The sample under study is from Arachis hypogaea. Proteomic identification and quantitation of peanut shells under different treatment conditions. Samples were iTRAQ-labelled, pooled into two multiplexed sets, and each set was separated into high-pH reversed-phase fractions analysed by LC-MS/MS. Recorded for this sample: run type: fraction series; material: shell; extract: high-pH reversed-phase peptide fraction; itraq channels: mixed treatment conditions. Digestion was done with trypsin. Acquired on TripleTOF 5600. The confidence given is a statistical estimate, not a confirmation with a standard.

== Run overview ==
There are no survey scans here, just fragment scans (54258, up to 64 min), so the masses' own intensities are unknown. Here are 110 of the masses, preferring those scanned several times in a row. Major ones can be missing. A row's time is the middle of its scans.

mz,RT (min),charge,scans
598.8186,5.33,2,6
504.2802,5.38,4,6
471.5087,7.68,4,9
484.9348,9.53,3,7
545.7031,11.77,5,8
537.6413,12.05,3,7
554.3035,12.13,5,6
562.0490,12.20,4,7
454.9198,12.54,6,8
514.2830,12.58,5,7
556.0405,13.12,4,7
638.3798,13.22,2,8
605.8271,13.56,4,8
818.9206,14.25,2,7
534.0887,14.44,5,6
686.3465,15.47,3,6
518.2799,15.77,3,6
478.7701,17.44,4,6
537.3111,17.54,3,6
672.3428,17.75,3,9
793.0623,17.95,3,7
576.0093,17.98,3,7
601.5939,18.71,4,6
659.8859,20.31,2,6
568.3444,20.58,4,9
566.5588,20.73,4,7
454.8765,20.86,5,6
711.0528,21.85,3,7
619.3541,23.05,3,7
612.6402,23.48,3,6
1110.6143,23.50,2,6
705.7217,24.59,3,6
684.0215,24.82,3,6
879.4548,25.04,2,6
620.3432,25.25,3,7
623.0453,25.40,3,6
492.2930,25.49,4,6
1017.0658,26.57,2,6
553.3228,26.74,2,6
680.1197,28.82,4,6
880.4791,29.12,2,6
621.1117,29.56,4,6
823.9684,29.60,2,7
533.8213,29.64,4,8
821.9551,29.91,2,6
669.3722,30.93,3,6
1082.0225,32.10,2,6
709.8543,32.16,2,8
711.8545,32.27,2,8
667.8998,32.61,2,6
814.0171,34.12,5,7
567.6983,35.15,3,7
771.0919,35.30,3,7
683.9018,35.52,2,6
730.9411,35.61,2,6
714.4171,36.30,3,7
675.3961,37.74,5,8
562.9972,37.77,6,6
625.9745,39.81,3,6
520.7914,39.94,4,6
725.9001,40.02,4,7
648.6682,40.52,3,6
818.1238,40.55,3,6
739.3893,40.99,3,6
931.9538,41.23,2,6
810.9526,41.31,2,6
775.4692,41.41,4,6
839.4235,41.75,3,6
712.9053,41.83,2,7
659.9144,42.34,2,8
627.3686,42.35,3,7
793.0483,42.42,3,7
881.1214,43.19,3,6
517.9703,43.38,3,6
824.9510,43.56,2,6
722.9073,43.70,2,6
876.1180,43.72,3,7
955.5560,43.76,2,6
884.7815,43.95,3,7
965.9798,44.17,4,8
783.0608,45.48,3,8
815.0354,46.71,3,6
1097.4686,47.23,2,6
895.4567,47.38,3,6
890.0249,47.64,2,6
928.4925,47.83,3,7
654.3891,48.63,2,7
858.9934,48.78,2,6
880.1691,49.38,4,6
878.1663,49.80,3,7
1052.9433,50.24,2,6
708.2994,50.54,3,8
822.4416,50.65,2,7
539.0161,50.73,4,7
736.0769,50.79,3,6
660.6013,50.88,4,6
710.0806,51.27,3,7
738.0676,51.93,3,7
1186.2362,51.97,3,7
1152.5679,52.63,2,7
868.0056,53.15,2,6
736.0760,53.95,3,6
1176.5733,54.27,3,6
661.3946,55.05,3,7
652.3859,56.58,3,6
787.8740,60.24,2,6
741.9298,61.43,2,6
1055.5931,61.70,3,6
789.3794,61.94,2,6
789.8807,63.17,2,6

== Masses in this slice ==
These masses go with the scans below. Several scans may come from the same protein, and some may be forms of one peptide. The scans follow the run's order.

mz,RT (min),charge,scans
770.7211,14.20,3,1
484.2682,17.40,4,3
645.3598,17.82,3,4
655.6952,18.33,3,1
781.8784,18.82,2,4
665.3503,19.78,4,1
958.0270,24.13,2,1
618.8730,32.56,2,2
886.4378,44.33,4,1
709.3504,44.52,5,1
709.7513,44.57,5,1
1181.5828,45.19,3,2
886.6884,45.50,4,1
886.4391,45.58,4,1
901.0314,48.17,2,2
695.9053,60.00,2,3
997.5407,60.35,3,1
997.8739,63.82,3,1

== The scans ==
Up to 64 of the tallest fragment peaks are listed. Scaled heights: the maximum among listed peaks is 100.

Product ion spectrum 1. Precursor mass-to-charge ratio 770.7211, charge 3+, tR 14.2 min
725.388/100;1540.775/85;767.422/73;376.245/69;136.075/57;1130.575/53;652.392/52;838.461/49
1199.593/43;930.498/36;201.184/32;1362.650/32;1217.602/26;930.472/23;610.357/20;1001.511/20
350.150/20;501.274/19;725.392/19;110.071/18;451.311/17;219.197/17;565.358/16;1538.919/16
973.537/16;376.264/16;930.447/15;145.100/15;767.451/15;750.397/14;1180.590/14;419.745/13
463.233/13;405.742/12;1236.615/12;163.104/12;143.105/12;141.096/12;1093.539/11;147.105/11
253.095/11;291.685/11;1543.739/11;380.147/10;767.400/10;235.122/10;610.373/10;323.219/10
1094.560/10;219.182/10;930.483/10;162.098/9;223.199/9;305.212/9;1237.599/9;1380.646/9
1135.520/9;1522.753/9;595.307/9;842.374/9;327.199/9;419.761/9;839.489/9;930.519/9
Annotated peaks: 725.388 [b4+]; 376.245 [b1+]; 136.075 [immonium Y]; 1130.575 [b7+]; 652.392 [y3+]; 838.461 [b5+]; 1199.593 [b8-H2O+]; 1362.650 [b9-H2O+]; 1217.602 [b8+]; 610.357 [b3+]; 1001.511 [b6+]; 501.274 [b6++]; 110.071 [immonium H]; 451.311 [y1+]; 565.358 [y2+]; 973.537 [a6+]; 419.745 [b5++]; 1543.739 [b10+]; 305.212 [tag ion]; 1380.646 [b9+]
Top candidate: (itraq8)-APHDLYESYYNSNK(itraq8) via the M+1 peak
How sure: highly likely
Next best: none
From: Endoplasmin homolog (Ahy_A07g034704, A0A445CCH7)

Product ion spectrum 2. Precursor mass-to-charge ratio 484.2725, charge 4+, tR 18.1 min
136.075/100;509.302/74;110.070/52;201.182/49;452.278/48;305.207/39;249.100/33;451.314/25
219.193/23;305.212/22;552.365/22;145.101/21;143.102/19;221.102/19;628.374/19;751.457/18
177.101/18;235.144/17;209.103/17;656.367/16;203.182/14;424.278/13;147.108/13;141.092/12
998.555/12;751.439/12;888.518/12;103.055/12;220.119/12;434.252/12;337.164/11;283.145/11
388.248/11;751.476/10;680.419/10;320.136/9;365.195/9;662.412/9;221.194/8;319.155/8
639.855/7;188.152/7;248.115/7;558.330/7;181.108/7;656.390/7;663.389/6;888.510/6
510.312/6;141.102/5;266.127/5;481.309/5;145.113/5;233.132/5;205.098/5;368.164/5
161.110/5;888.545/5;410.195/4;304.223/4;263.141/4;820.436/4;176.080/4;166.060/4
Annotated peaks: 136.075 [immonium Y]; 509.302 [b2+]; 110.070 [immonium H]; 452.278 [b1+]; 451.314 [y1+]; 305.212 [tag ion]; 552.365 [y2+]; 628.374 [a3+]; 751.457 [y4+]; 209.103 [int HA]; 656.367 [b3+]; 424.278 [a1+]; 998.555 [y6-H2O+]; 888.518 [y5+]; 680.419 [y3+]; 662.412 [y3-H2O+]; 639.855 [y8++]; 558.330 [y7++]; 181.108 [int HA-CO]; 663.389 [y3-NH3+]; 481.309 [a2+]
Top candidate: (itraq8)-FGFYVQHAQTK(itraq8)
How sure: almost certain
Next best: none
From: MI domain-containing protein (Ahy_B01g054119, A0A445ATC1)

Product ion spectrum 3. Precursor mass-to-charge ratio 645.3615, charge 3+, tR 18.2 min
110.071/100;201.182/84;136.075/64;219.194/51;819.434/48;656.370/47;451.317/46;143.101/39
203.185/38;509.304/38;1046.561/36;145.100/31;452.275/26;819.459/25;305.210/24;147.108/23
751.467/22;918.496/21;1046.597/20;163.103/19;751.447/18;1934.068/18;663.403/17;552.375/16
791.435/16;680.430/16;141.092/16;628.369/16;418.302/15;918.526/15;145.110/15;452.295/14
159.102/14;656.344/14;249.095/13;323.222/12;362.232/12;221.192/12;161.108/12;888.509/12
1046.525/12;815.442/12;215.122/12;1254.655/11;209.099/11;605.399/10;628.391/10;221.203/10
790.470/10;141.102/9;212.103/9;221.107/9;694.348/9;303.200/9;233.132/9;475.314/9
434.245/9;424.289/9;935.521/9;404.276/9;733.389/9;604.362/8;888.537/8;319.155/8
The same neutral mass as scan 2, in a different charge state and at about the same time. The peaks in common include that scan's b1+, b2+, b3+, y1+, y2+, y3+, y4+ and y5+.
Annotated peaks: 110.071 [immonium H]; 136.075 [immonium Y]; 819.434 [b4+]; 656.370 [b3+]; 451.317 [y1+]; 509.304 [b2+]; 1046.561 [b6+]; 452.275 [b1+]; 305.210 [tag ion]; 751.467 [y4+]; 918.496 [b5+]; 1934.068 [p+]; 663.403 [y3-NH3+]; 552.375 [y2+]; 791.435 [a4+]; 680.430 [y3+]; 628.369 [a3+]; 888.509 [y5+]; 1254.655 [b8+]; 424.289 [a1+]; 733.389 [b10-H2O++]
Top candidate: (itraq8)-FGFYVQHAQTK(itraq8)
How sure: almost certain
Next best: none
From: MI domain-containing protein (Ahy_B01g054119, A0A445ATC1)

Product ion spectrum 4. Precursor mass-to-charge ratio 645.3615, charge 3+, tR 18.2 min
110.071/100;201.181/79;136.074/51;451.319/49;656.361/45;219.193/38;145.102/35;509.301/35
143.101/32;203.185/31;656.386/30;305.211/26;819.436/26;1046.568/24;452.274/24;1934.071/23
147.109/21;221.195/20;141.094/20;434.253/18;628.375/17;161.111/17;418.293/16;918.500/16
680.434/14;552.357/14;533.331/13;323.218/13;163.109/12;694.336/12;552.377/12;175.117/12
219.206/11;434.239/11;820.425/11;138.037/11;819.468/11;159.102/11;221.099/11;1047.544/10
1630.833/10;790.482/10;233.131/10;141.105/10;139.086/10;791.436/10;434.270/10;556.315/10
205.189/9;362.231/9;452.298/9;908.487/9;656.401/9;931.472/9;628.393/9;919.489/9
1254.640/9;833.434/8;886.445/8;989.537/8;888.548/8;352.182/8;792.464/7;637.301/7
The same precursor as scan 3 and at about the same time. Recurring here: scan 3's b2+, b3+, b4+, b5+, b6+, b8+, y1+ and y3+.
Annotated peaks: 110.071 [immonium H]; 136.074 [immonium Y]; 451.319 [y1+]; 656.361 [b3+]; 509.301 [b2+]; 305.211 [tag ion]; 819.436 [b4+]; 1046.568 [b6+]; 452.274 [b1+]; 1934.071 [p+]; 628.375 [a3+]; 918.500 [b5+]; 680.434 [y3+]; 552.357 [y2+]; 791.436 [a4+]; 1254.640 [b8+]
Top candidate: (itraq8)-FGFYVQHAQTK(itraq8)
How sure: almost certain
Next best: none
From: MI domain-containing protein (Ahy_B01g054119, A0A445ATC1)

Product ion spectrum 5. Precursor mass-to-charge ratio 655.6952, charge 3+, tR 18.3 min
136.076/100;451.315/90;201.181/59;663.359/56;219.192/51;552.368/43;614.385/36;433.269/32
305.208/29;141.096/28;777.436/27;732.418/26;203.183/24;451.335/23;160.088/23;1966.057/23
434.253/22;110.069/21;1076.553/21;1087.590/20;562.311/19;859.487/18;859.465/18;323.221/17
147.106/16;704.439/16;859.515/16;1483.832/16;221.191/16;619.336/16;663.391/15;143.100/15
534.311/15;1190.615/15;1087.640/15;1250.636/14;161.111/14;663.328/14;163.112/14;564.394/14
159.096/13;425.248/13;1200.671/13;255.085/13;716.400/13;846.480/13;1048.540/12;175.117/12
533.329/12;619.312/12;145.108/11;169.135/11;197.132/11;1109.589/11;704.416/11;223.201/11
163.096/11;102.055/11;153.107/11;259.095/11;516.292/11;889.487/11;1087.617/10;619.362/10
Annotated peaks: 136.076 [immonium Y]; 451.315 [y1+]; 663.359 [b3+]; 552.368 [y2+]; 433.269 [b1+]; 1087.590 [b7+]; 859.487 [b5+]; 534.311 [b2+]; 1250.636 [b8+]; 716.400 [y9++]; 102.055 [immonium E]
Top candidate: (itraq8)-QTEPVIDYYTK(itraq8)
How sure: almost certain
Next best: none
From: adenylate kinase (Ahy_A01g002415, A0A445ER63)

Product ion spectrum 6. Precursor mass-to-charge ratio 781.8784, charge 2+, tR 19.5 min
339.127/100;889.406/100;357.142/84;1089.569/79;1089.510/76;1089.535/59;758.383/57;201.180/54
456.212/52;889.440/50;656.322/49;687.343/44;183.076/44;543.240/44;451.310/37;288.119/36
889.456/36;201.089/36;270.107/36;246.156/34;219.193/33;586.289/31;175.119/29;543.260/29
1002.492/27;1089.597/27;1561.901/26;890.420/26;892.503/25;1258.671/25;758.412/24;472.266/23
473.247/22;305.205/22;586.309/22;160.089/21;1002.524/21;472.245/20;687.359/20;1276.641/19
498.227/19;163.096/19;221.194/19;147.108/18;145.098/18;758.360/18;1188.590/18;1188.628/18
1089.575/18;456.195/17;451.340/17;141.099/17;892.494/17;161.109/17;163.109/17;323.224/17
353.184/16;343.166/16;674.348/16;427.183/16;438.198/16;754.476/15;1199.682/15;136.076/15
Annotated peaks: 889.406 [y8+]; 357.142 [b4-H2O+]; 1089.535 [y10+]; 758.383 [y7+]; 456.212 [b5-H2O+]; 656.322 [b7-H2O+]; 687.343 [y6+]; 183.076 [b2-H2O+]; 543.240 [b6-H2O+]; 288.119 [b3+]; 201.089 [b2+]; 270.107 [b3-H2O+]; 246.156 [y2+]; 586.289 [y5+]; 175.119 [y1+]; 1002.492 [y9+]; 472.245 [y4+]; 1188.590 [y11+]; 674.348 [b7+]
Top candidate: (ac)-SASSVSIMATNPEAR
How sure: almost certain
Next best: none
From: SUN domain-containing protein (Ahy_B01g056744, A0A445AZH4)

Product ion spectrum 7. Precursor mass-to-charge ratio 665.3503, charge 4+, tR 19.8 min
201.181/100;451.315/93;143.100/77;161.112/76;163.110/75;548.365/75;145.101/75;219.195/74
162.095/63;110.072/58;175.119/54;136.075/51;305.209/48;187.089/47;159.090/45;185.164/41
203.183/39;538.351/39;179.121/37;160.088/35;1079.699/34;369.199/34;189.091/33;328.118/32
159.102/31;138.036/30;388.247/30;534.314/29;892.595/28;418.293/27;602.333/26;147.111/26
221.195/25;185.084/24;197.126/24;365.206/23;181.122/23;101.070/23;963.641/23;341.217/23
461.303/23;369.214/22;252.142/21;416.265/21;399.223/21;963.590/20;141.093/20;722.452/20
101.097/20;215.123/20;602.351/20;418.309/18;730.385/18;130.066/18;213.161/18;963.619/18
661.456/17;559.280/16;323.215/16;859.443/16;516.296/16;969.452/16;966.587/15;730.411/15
Annotated peaks: 175.119 [y1+]; 136.075 [immonium Y]; 159.090 [immonium W]; 1079.699 [b4+]; 534.314 [b2+]; 602.333 [y4+]; 101.070 [immonium Q]; 416.265 [y3+]; 859.443 [y6+]; 730.411 [y5+]
Top candidate: (itraq8)-TQLK(itraq8)PDDYDDEQWQIR
How sure: highly likely
Next best: none
From: U5 small nuclear ribonucleoprotein TSSC4 (Ahy_A06g029465, A0A445CT89)

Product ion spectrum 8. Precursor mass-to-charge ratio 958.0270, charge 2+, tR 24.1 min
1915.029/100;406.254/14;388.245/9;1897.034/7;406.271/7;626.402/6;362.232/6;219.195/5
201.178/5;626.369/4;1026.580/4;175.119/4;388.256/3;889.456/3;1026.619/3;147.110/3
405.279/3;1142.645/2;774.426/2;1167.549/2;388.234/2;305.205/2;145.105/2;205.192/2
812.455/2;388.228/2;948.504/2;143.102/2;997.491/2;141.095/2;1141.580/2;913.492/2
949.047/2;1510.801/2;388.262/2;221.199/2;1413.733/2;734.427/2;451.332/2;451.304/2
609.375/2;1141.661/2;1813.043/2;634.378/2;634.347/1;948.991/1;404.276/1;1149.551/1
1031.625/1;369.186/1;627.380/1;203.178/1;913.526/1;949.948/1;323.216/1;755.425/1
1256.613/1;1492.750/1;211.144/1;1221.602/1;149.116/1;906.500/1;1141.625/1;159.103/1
Annotated peaks: 1915.029 [p+]; 406.254 [b1+]; 626.402 [y5+]; 1026.580 [y9+]; 175.119 [y1+]; 889.456 [b6+]; 774.426 [b5+]; 812.455 [y7+]; 609.375 [y5-NH3+]; 913.526 [y8+]; 1492.750 [y14-NH3+]; 1141.625 [y10+]
Top candidate: (itraq8)-TPGVDDLTGEPLIQR
How sure: about even
Next best: (itraq8)-TPGVDDITGEPLIQR, about even
I/L variants: identical fragment masses.
From: a variant or close relative of adenylate kinase (Ahy_A01g002415, A0A445ER63)

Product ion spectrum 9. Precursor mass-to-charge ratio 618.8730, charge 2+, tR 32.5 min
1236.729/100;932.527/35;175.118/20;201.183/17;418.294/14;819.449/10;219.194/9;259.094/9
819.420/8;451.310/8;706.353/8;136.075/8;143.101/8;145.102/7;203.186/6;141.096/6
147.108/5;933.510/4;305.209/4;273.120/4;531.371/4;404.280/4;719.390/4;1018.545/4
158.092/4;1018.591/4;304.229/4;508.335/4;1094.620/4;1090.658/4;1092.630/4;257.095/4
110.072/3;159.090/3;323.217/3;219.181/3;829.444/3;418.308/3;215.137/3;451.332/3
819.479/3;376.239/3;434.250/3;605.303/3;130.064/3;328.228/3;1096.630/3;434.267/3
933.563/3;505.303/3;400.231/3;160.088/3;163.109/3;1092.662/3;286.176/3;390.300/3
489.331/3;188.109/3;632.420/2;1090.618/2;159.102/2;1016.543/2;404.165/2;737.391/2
Annotated peaks: 175.118 [y1+]; 418.294 [b1+]; 819.449 [y7+]; 706.353 [y6+]; 305.209 [tag ion]; 273.120 [y2-NH3+]; 531.371 [b2+]; 158.092 [y1-NH3+]; 605.303 [y5+]; 390.300 [a1+]; 632.420 [b3+]; 404.165 [y3-NH3+]
Top candidate: (itraq8)-LITLAMDR
How sure: highly likely
Next best: none
From: MI domain-containing protein (Ahy_B01g054119, A0A445ATC1)

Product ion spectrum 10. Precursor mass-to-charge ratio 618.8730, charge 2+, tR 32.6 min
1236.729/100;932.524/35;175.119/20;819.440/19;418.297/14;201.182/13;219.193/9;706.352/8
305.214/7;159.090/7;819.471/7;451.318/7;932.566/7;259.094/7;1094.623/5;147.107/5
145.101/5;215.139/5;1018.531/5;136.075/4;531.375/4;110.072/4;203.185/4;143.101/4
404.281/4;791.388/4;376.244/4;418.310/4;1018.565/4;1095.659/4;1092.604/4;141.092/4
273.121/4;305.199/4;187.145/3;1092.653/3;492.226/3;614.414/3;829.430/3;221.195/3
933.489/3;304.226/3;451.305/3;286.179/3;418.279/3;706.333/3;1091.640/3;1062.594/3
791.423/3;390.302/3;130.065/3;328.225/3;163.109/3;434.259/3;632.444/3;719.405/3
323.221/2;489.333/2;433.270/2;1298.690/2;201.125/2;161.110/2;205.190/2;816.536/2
The same precursor as scan 9 and at about the same time. The peaks in common include that scan's b1+, b2+, y1+, y6+ and y7+.
Annotated peaks: 1236.729 [p+]; 175.119 [y1+]; 819.440 [y7+]; 418.297 [b1+]; 706.352 [y6+]; 305.214 [tag ion]; 531.375 [b2+]; 273.121 [y2-NH3+]; 492.226 [y4+]; 614.414 [b3-H2O+]; 390.302 [a1+]; 816.536 [b5+]
Top candidate: (itraq8)-LITLAMDR
How sure: highly likely
Next best: none
From: MI domain-containing protein (Ahy_B01g054119, A0A445ATC1)

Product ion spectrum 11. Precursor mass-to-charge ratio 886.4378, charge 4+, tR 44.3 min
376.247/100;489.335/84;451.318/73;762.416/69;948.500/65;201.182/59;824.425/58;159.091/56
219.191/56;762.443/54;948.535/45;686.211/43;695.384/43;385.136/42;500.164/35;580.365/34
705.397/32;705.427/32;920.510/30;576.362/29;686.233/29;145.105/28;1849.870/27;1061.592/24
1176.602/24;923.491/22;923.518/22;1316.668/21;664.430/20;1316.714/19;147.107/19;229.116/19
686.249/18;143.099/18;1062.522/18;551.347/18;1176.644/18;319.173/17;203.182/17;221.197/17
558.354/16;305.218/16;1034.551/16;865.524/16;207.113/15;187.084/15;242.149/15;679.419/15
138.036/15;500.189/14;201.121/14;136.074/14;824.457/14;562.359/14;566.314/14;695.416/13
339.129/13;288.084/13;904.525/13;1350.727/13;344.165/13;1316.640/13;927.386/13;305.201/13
Annotated peaks: 376.247 [b1+]; 489.335 [b2+]; 451.318 [y1+]; 948.500 [b6+]; 824.425 [y4+]; 159.091 [immonium W]; 762.443 [b5+]; 695.384 [y3+]; 580.365 [y2+]; 705.397 [b4+]; 920.510 [a6+]; 576.362 [b3+]; 1061.592 [b7+]; 1176.602 [b8+]; 923.491 [y5+]; 1316.668 [b10-H2O+]; 229.116 [int LD]; 558.354 [b3-H2O+]; 1034.551 [y6-NH3+]; 242.149 [int IQ]; 201.121 [int IS]; 562.359 [y2-H2O+]; 288.084 [int GDN(deam)]; 1350.727 [y9+]
Top candidate: (itraq8)-AISEGWLDASFVNPNGDN(deam)GEIQVEDEK(itraq8)
How sure: about even
Next best: (itraq8)-AISEGWLDASFVNPN(deam)GDNGEIQVEDEK(itraq8), about even; (itraq8)-AISEGWLDASFVN(deam)PNGDNGEIQVEDEK(itraq8), less likely
From: MI domain-containing protein (Ahy_B01g054119, A0A445ATC1)

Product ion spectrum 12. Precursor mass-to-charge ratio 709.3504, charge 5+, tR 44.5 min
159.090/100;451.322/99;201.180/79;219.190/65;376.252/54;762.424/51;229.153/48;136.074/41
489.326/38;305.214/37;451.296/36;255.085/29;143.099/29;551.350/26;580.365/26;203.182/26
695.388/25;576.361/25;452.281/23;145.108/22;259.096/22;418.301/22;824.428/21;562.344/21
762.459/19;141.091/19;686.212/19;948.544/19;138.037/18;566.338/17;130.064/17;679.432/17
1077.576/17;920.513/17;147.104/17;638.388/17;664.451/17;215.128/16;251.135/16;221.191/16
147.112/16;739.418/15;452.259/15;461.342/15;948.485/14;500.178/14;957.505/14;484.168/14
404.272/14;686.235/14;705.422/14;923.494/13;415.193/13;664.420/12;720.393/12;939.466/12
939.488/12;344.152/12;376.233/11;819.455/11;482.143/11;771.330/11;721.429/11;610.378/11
Annotated peaks: 159.090 [immonium W]; 451.322 [y1+]; 376.252 [b1+]; 762.424 [b5+]; 489.326 [b2+]; 305.214 [tag ion]; 580.365 [y2+]; 695.388 [y3+]; 576.361 [b3+]; 824.428 [y4+]; 562.344 [y2-H2O+]; 461.342 [a2+]; 705.422 [b4+]; 923.494 [y5+]
Top candidate: (itraq8)-AISEGWLDASFVNPNGDN(deam)GEIQVEDEK(itraq8)
How sure: about even
Next best: (itraq8)-AISEGWLDASFVNPN(deam)GDNGEIQVEDEK(itraq8), less likely; (itraq8)-AISEGWLDASFVN(deam)PNGDNGEIQVEDEK(itraq8), less likely
From: MI domain-containing protein (Ahy_B01g054119, A0A445ATC1)

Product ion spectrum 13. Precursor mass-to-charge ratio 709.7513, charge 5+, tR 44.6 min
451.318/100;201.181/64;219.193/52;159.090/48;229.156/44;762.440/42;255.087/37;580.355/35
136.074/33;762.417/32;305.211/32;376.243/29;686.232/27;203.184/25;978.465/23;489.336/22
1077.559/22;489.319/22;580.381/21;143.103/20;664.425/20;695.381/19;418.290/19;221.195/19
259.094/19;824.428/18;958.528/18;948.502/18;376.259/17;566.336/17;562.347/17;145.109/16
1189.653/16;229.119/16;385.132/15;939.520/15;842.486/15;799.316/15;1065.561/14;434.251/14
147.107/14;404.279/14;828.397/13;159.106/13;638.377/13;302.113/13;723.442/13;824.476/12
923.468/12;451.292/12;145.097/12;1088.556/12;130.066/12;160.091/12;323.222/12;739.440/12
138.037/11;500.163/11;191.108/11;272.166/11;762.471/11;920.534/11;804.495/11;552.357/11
Annotated peaks: 451.318 [y1+]; 159.090 [immonium W]; 762.440 [b5+]; 580.355 [y2+]; 305.211 [tag ion]; 376.243 [b1+]; 489.336 [b2+]; 695.381 [y3+]; 824.428 [y4+]; 948.502 [b6+]; 562.347 [y2-H2O+]
Top candidate: (itraq8)-AISEGWLDASFVNPNGDN(deam)GEIQVEDEK(itraq8) via the M+2 peak
How sure: about even
Next best: (itraq8)-AISEGWLDASFVNPN(deam)GDNGEIQVEDEK(itraq8) via the M+2 peak, less likely; (itraq8)-AISEGWLDASFVN(deam)PNGDNGEIQVEDEK(itraq8) via the M+2 peak, less likely
From: MI domain-containing protein (Ahy_B01g054119, A0A445ATC1)

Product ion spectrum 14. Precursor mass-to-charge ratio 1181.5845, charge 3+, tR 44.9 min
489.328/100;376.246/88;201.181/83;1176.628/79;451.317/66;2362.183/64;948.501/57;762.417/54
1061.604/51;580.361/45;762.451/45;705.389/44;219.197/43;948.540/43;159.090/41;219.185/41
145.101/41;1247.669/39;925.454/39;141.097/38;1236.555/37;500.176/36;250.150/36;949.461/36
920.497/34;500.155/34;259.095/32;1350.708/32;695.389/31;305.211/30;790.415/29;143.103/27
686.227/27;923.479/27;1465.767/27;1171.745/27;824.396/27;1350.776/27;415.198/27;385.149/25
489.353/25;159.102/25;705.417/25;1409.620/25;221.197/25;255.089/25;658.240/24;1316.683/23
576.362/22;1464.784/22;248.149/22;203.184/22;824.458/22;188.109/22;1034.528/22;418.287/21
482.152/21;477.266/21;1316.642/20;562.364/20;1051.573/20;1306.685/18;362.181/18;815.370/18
Annotated peaks: 489.328 [b2+]; 376.246 [b1+]; 1176.628 [b8+]; 451.317 [y1+]; 948.501 [b6+]; 762.417 [b5+]; 1061.604 [b7+]; 580.361 [y2+]; 159.090 [immonium W]; 1247.669 [b9+]; 1350.708 [y9+]; 695.389 [y3+]; 305.211 [tag ion]; 415.198 [int WLD]; 705.417 [b4+]; 1316.683 [b10-H2O+]; 576.362 [b3+]; 1034.528 [y6-NH3+]; 1051.573 [y6+]
Top candidate: (itraq8)-AISEGWLDASFVNPN(deam)GDNGEIQVEDEK(itraq8)
How sure: less likely
Next best: (itraq8)-AISEGWLDASFVNPNGDN(deam)GEIQVEDEK(itraq8), less likely; (itraq8)-AISEGWLDASFVN(deam)PNGDNGEIQVEDEK(itraq8), less likely; (itraq8)-AISEGWLDASFVNPNGDNGEIQVEDEK(itraq8) via the M+1 peak, less likely
A deamidated peptide is hard to tell from a heavier isotope of the unmodified one.
From: MI domain-containing protein (Ahy_B01g054119, A0A445ATC1)

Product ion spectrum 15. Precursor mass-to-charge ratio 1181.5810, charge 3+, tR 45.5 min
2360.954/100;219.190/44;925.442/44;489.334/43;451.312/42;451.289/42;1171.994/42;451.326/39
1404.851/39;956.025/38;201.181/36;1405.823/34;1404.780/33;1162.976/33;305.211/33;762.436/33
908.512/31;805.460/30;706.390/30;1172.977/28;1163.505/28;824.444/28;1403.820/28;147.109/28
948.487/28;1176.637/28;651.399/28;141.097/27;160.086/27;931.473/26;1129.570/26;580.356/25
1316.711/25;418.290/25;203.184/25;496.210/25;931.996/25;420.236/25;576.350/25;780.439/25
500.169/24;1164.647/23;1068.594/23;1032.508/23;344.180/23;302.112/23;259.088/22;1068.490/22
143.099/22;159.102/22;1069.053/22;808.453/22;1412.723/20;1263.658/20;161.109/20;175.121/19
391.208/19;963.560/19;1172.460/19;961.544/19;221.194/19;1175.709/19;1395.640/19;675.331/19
Annotated peaks: 489.334 [b2+]; 451.312 [y1+]; 762.436 [b5+]; 824.444 [y4+]; 1176.637 [b8+]; 580.356 [y2+]; 1164.647 [y7+]
Top candidate: (itraq8)-AISEGWLDASFVNPN(deam)GDNGEIQVEDEK(itraq8)
How sure: less likely
Next best: (itraq8)-AISEGWLDASFVNPNGDN(deam)GEIQVEDEK(itraq8), less likely; (itraq8)-AISEGWLDASFVN(deam)PNGDNGEIQVEDEK(itraq8), less likely
From: MI domain-containing protein (Ahy_B01g054119, A0A445ATC1), if the peptide is right

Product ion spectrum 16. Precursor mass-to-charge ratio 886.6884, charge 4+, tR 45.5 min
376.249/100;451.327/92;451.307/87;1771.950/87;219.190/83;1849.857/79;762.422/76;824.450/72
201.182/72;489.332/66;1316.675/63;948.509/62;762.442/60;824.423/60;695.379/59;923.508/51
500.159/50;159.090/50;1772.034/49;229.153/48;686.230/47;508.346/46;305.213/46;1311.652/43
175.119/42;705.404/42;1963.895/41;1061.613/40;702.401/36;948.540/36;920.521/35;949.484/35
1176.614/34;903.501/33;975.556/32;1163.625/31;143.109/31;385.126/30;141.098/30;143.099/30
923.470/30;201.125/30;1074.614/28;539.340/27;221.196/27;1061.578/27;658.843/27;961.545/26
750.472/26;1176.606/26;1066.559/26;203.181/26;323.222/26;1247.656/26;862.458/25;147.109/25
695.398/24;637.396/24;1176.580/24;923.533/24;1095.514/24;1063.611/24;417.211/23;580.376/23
Annotated peaks: 376.249 [b1+]; 1849.857 [y14+]; 762.422 [b5+]; 489.332 [b2+]; 1316.675 [b10-H2O+]; 948.509 [b6+]; 824.423 [y4+]; 695.379 [y3+]; 923.508 [y5+]; 500.159 [int PN(deam)GDN(deam)]; 159.090 [immonium W]; 305.213 [tag ion]; 705.404 [b4+]; 1963.895 [y15+]; 1176.614 [b8+]; 1061.578 [b7+]; 1247.656 [b9+]
Top candidate: (itraq8)-AISEGWLDASFVNPN(deam)GDN(deam)GEIQVEDEK(itraq8)
How sure: less likely
Next best: (itraq8)-AISEGWLDASFVNPNGDN(deam)GEIQVEDEK(itraq8) via the M+1 peak, less likely; (itraq8)-AISEGWLDASFVNPN(deam)GDNGEIQVEDEK(itraq8) via the M+1 peak, less likely; (itraq8)-AISEGWLDASFVN(deam)PN(deam)GDNGEIQVEDEK(itraq8), less likely
From: MI domain-containing protein (Ahy_B01g054119, A0A445ATC1)

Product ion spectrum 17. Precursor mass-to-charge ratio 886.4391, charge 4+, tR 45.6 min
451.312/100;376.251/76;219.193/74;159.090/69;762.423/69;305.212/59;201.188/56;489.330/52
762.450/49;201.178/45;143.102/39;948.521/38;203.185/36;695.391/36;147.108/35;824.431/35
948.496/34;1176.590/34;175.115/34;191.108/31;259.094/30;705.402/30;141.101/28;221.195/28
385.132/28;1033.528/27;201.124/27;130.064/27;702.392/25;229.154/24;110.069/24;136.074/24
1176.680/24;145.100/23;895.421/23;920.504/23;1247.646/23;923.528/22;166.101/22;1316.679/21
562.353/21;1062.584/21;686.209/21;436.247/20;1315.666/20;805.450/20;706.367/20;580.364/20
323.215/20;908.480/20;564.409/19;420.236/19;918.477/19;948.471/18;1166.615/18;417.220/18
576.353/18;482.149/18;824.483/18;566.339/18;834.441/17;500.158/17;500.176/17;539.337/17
Annotated peaks: 451.312 [y1+]; 376.251 [b1+]; 159.090 [immonium W]; 762.423 [b5+]; 305.212 [tag ion]; 489.330 [b2+]; 948.521 [b6+]; 695.391 [y3+]; 824.431 [y4+]; 705.402 [b4+]; 1033.528 [y6-H2O+]; 1247.646 [b9+]; 1316.679 [b10-H2O+]; 562.353 [y2-H2O+]; 580.364 [y2+]
Top candidate: (itraq8)-AISEGWLDASFVNPNGDN(deam)GEIQVEDEK(itraq8)
How sure: less likely
Next best: (itraq8)-AISEGWLDASFVNPN(deam)GDNGEIQVEDEK(itraq8), less likely; (itraq8)-AISEGWLDASFVN(deam)PNGDNGEIQVEDEK(itraq8), less likely; (itraq8)-AISEGWLDASFVNPNGDNGEIQVEDEK(itraq8) via the M+1 peak, less likely
A deamidated peptide is hard to tell from a heavier isotope of the unmodified one.
From: MI domain-containing protein (Ahy_B01g054119, A0A445ATC1)

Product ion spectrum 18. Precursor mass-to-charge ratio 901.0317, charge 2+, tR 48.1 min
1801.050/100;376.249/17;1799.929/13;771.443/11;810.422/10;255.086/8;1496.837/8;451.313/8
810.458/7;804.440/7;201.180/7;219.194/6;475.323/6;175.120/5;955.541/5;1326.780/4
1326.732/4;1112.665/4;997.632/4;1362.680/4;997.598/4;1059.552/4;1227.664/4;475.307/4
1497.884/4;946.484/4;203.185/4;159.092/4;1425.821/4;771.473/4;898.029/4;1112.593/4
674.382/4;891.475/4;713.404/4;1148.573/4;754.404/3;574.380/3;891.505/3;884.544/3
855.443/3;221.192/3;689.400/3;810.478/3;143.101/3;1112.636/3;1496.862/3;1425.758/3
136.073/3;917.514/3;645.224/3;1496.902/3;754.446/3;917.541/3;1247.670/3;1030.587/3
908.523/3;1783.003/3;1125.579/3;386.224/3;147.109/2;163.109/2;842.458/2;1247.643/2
Annotated peaks: 1801.050 [p+]; 376.249 [b1+]; 771.443 [y7+]; 804.440 [b5+]; 475.323 [b2+]; 175.120 [y1+]; 1326.732 [y12+]; 997.632 [y9+]; 1227.664 [y11+]; 1425.821 [y13+]; 674.382 [y6+]; 713.404 [y13++]; 574.380 [b3+]; 884.544 [y8+]; 689.400 [b4+]; 1112.636 [y10+]; 917.514 [b6+]; 1030.587 [b7+]; 386.224 [y7++]
Top candidate: (itraq8)-AVVDDILPPAFLAR
How sure: almost certain
Next best: none
From: MI domain-containing protein (Ahy_B01g054119, A0A445ATC1)

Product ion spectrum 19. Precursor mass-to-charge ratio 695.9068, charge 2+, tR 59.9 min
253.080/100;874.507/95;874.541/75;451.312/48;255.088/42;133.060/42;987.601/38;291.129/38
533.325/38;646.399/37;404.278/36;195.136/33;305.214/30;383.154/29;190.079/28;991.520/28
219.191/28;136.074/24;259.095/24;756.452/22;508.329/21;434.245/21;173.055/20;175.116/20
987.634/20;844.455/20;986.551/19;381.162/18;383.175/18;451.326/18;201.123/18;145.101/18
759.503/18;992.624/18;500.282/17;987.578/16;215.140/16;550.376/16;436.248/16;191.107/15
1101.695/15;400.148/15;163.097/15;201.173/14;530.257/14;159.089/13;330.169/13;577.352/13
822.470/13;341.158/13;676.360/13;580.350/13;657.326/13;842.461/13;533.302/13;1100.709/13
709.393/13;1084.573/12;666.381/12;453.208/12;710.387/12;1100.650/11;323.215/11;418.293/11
Annotated peaks: 874.507 [b5+]; 133.060 [y1+]; 987.601 [b6+]; 291.129 [y3+]; 533.325 [b2+]; 646.399 [b3+]; 404.278 [b1+]; 305.214 [tag ion]; 190.079 [y2+]; 173.055 [y2-NH3+]; 759.503 [b4+]
Top candidate: (itraq8)-VELLDLLTGN
How sure: almost certain
Next best: none
From: Rho-N domain-containing protein 1 (DS421_19g640630, A0A6B9V4V0)

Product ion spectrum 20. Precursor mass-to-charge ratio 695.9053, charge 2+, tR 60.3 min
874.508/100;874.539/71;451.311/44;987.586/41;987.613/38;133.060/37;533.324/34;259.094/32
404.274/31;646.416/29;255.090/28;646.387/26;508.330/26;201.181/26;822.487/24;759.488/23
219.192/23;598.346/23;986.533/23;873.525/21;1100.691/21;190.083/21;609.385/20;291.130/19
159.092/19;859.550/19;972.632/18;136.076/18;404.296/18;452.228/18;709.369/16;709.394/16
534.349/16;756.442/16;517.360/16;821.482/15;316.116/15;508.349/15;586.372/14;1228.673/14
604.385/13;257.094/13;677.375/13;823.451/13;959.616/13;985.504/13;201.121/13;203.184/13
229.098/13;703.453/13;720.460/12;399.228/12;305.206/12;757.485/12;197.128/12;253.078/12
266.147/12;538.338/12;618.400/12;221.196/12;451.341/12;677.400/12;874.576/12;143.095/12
Same precursor as scan 19 and at about the same time. Shared peaks include that scan's b1+, b2+, b4+, b5+, b6+, y1+, y2+ and y3+.
Annotated peaks: 874.508 [b5+]; 987.613 [b6+]; 133.060 [y1+]; 533.324 [b2+]; 404.274 [b1+]; 646.416 [b3+]; 759.488 [b4+]; 1100.691 [b7+]; 190.083 [y2+]; 291.130 [y3+]
Top candidate: (itraq8)-VELLDLLTGN
How sure: almost certain
Next best: none
From: Rho-N domain-containing protein 1 (DS421_19g640630, A0A6B9V4V0)

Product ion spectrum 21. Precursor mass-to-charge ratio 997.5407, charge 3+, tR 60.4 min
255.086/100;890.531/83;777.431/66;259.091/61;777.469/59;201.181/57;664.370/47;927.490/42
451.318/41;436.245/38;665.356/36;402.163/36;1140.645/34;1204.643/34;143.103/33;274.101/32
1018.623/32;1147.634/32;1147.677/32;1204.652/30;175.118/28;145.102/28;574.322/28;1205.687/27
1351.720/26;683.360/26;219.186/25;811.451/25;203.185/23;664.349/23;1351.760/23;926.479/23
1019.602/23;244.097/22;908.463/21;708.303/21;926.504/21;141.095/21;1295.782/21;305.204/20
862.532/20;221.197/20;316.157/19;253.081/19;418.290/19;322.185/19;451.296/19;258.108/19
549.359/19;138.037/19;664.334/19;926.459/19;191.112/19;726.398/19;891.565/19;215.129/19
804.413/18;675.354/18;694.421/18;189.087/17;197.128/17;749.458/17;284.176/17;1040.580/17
Annotated peaks: 890.531 [b5+]; 664.370 [b3+]; 451.318 [y1+]; 436.245 [b1+]; 1140.645 [y7+]; 274.101 [int SEG]; 1147.634 [b7+]; 1204.652 [b8+]; 1351.720 [b9+]; 811.451 [y4+]; 926.504 [y5+]; 862.532 [a5+]
Top candidate: (itraq8)-MLDLLQEGFSEGLITIN(deam)QMTK(itraq8)
How sure: more likely than not
Next best: (itraq8)-MLDLLQEGFSEGLITINQMTK(itraq8) via the M+1 peak, less likely
A deamidated peptide is hard to tell from a heavier isotope of the unmodified one.
From: MI domain-containing protein (Ahy_B01g054119, A0A445ATC1)

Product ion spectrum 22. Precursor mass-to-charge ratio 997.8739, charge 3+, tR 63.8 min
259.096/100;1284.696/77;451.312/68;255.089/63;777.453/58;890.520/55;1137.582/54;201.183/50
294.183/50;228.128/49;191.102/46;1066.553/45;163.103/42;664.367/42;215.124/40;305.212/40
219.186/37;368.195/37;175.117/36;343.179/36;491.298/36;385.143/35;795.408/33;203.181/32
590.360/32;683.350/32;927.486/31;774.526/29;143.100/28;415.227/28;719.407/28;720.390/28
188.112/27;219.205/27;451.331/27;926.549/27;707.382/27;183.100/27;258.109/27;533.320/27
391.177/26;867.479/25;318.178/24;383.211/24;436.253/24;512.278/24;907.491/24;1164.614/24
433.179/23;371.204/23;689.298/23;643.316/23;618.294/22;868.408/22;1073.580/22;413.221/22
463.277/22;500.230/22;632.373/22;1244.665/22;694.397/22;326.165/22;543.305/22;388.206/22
Annotated peaks: 451.312 [y1+]; 777.453 [b4+]; 890.520 [b5+]; 664.367 [b3+]; 305.212 [tag ion]; 436.253 [b1+]
Top candidate: (itraq8)-MLDLLQEGFSEGLITIN(deam)QMTK(itraq8) via the M+1 peak
How sure: less likely
Next best: (itraq8)-MLDLLQEGFSEGLITINQMTK(itraq8) via the M+2 peak, less likely
A deamidated peptide is hard to tell from a heavier isotope of the unmodified one.
From: MI domain-containing protein (Ahy_B01g054119, A0A445ATC1), if the peptide is right

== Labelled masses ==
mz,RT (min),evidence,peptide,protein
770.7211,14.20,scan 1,(itraq8)-APHDLYESYYNSNK(itraq8) via the M+1 peak,Endoplasmin homolog (A0A445CCH7)
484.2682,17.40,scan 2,(itraq8)-FGFYVQHAQTK(itraq8),MI domain-containing protein (A0A445ATC1)
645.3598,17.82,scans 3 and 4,(itraq8)-FGFYVQHAQTK(itraq8),MI domain-containing protein (A0A445ATC1)
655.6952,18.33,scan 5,(itraq8)-QTEPVIDYYTK(itraq8),adenylate kinase (A0A445ER63)
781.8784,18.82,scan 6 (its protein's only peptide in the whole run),(ac)-SASSVSIMATNPEAR,SUN domain-containing protein (A0A445AZH4) (rests on one peptide)
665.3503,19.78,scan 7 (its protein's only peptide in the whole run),(itraq8)-TQLK(itraq8)PDDYDDEQWQIR,U5 small nuclear ribonucleoprotein TSSC4 (A0A445CT89) (rests on one peptide)
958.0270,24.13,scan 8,(itraq8)-TPGVDDLTGEPLIQR (I or L uncertain),a variant or close relative of adenylate kinase (A0A445ER63)
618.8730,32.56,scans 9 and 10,(itraq8)-LITLAMDR,MI domain-containing protein (A0A445ATC1)
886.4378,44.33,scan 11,(itraq8)-AISEGWLDASFVNPNGDN(deam)GEIQVEDEK(itraq8) (uncertain),MI domain-containing protein (A0A445ATC1)
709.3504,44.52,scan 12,(itraq8)-AISEGWLDASFVNPNGDN(deam)GEIQVEDEK(itraq8) (uncertain),MI domain-containing protein (A0A445ATC1)
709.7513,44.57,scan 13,(itraq8)-AISEGWLDASFVNPNGDN(deam)GEIQVEDEK(itraq8) via the M+2 peak (uncertain),MI domain-containing protein (A0A445ATC1)
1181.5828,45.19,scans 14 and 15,(itraq8)-AISEGWLDASFVNPN(deam)GDNGEIQVEDEK(itraq8) (uncertain),MI domain-containing protein (A0A445ATC1)
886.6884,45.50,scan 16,(itraq8)-AISEGWLDASFVNPN(deam)GDN(deam)GEIQVEDEK(itraq8) (modification uncertain),MI domain-containing protein (A0A445ATC1)
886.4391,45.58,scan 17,(itraq8)-AISEGWLDASFVNPNGDN(deam)GEIQVEDEK(itraq8) (uncertain),MI domain-containing protein (A0A445ATC1)
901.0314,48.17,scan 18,(itraq8)-AVVDDILPPAFLAR,MI domain-containing protein (A0A445ATC1)
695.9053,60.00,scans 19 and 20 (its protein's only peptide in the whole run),(itraq8)-VELLDLLTGN,Rho-N domain-containing protein 1 (A0A6B9V4V0) (rests on one peptide)
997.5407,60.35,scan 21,(itraq8)-MLDLLQEGFSEGLITIN(deam)QMTK(itraq8) (uncertain),MI domain-containing protein (A0A445ATC1)
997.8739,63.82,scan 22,(itraq8)-MLDLLQEGFSEGLITIN(deam)QMTK(itraq8) via the M+1 peak (only a guess),"MI domain-containing protein (A0A445ATC1), if the peptide is right"

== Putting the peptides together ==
- Scans 2, 3, 4, 9, 10, 11, 12, 13, 14, 16, 17, 18 and 21: 5 peptides of MI domain-containing protein (Ahy_B01g054119, A0A445ATC1). These scans cover residues 229-242, 393-419, 463-470, 638-658 and 681-691 of its 954 residues. Scans 15 and 22 may belong here too.
- Scans 5 and 8: 2 peptides of adenylate kinase (Ahy_A01g002415, A0A445ER63) or of its close relatives.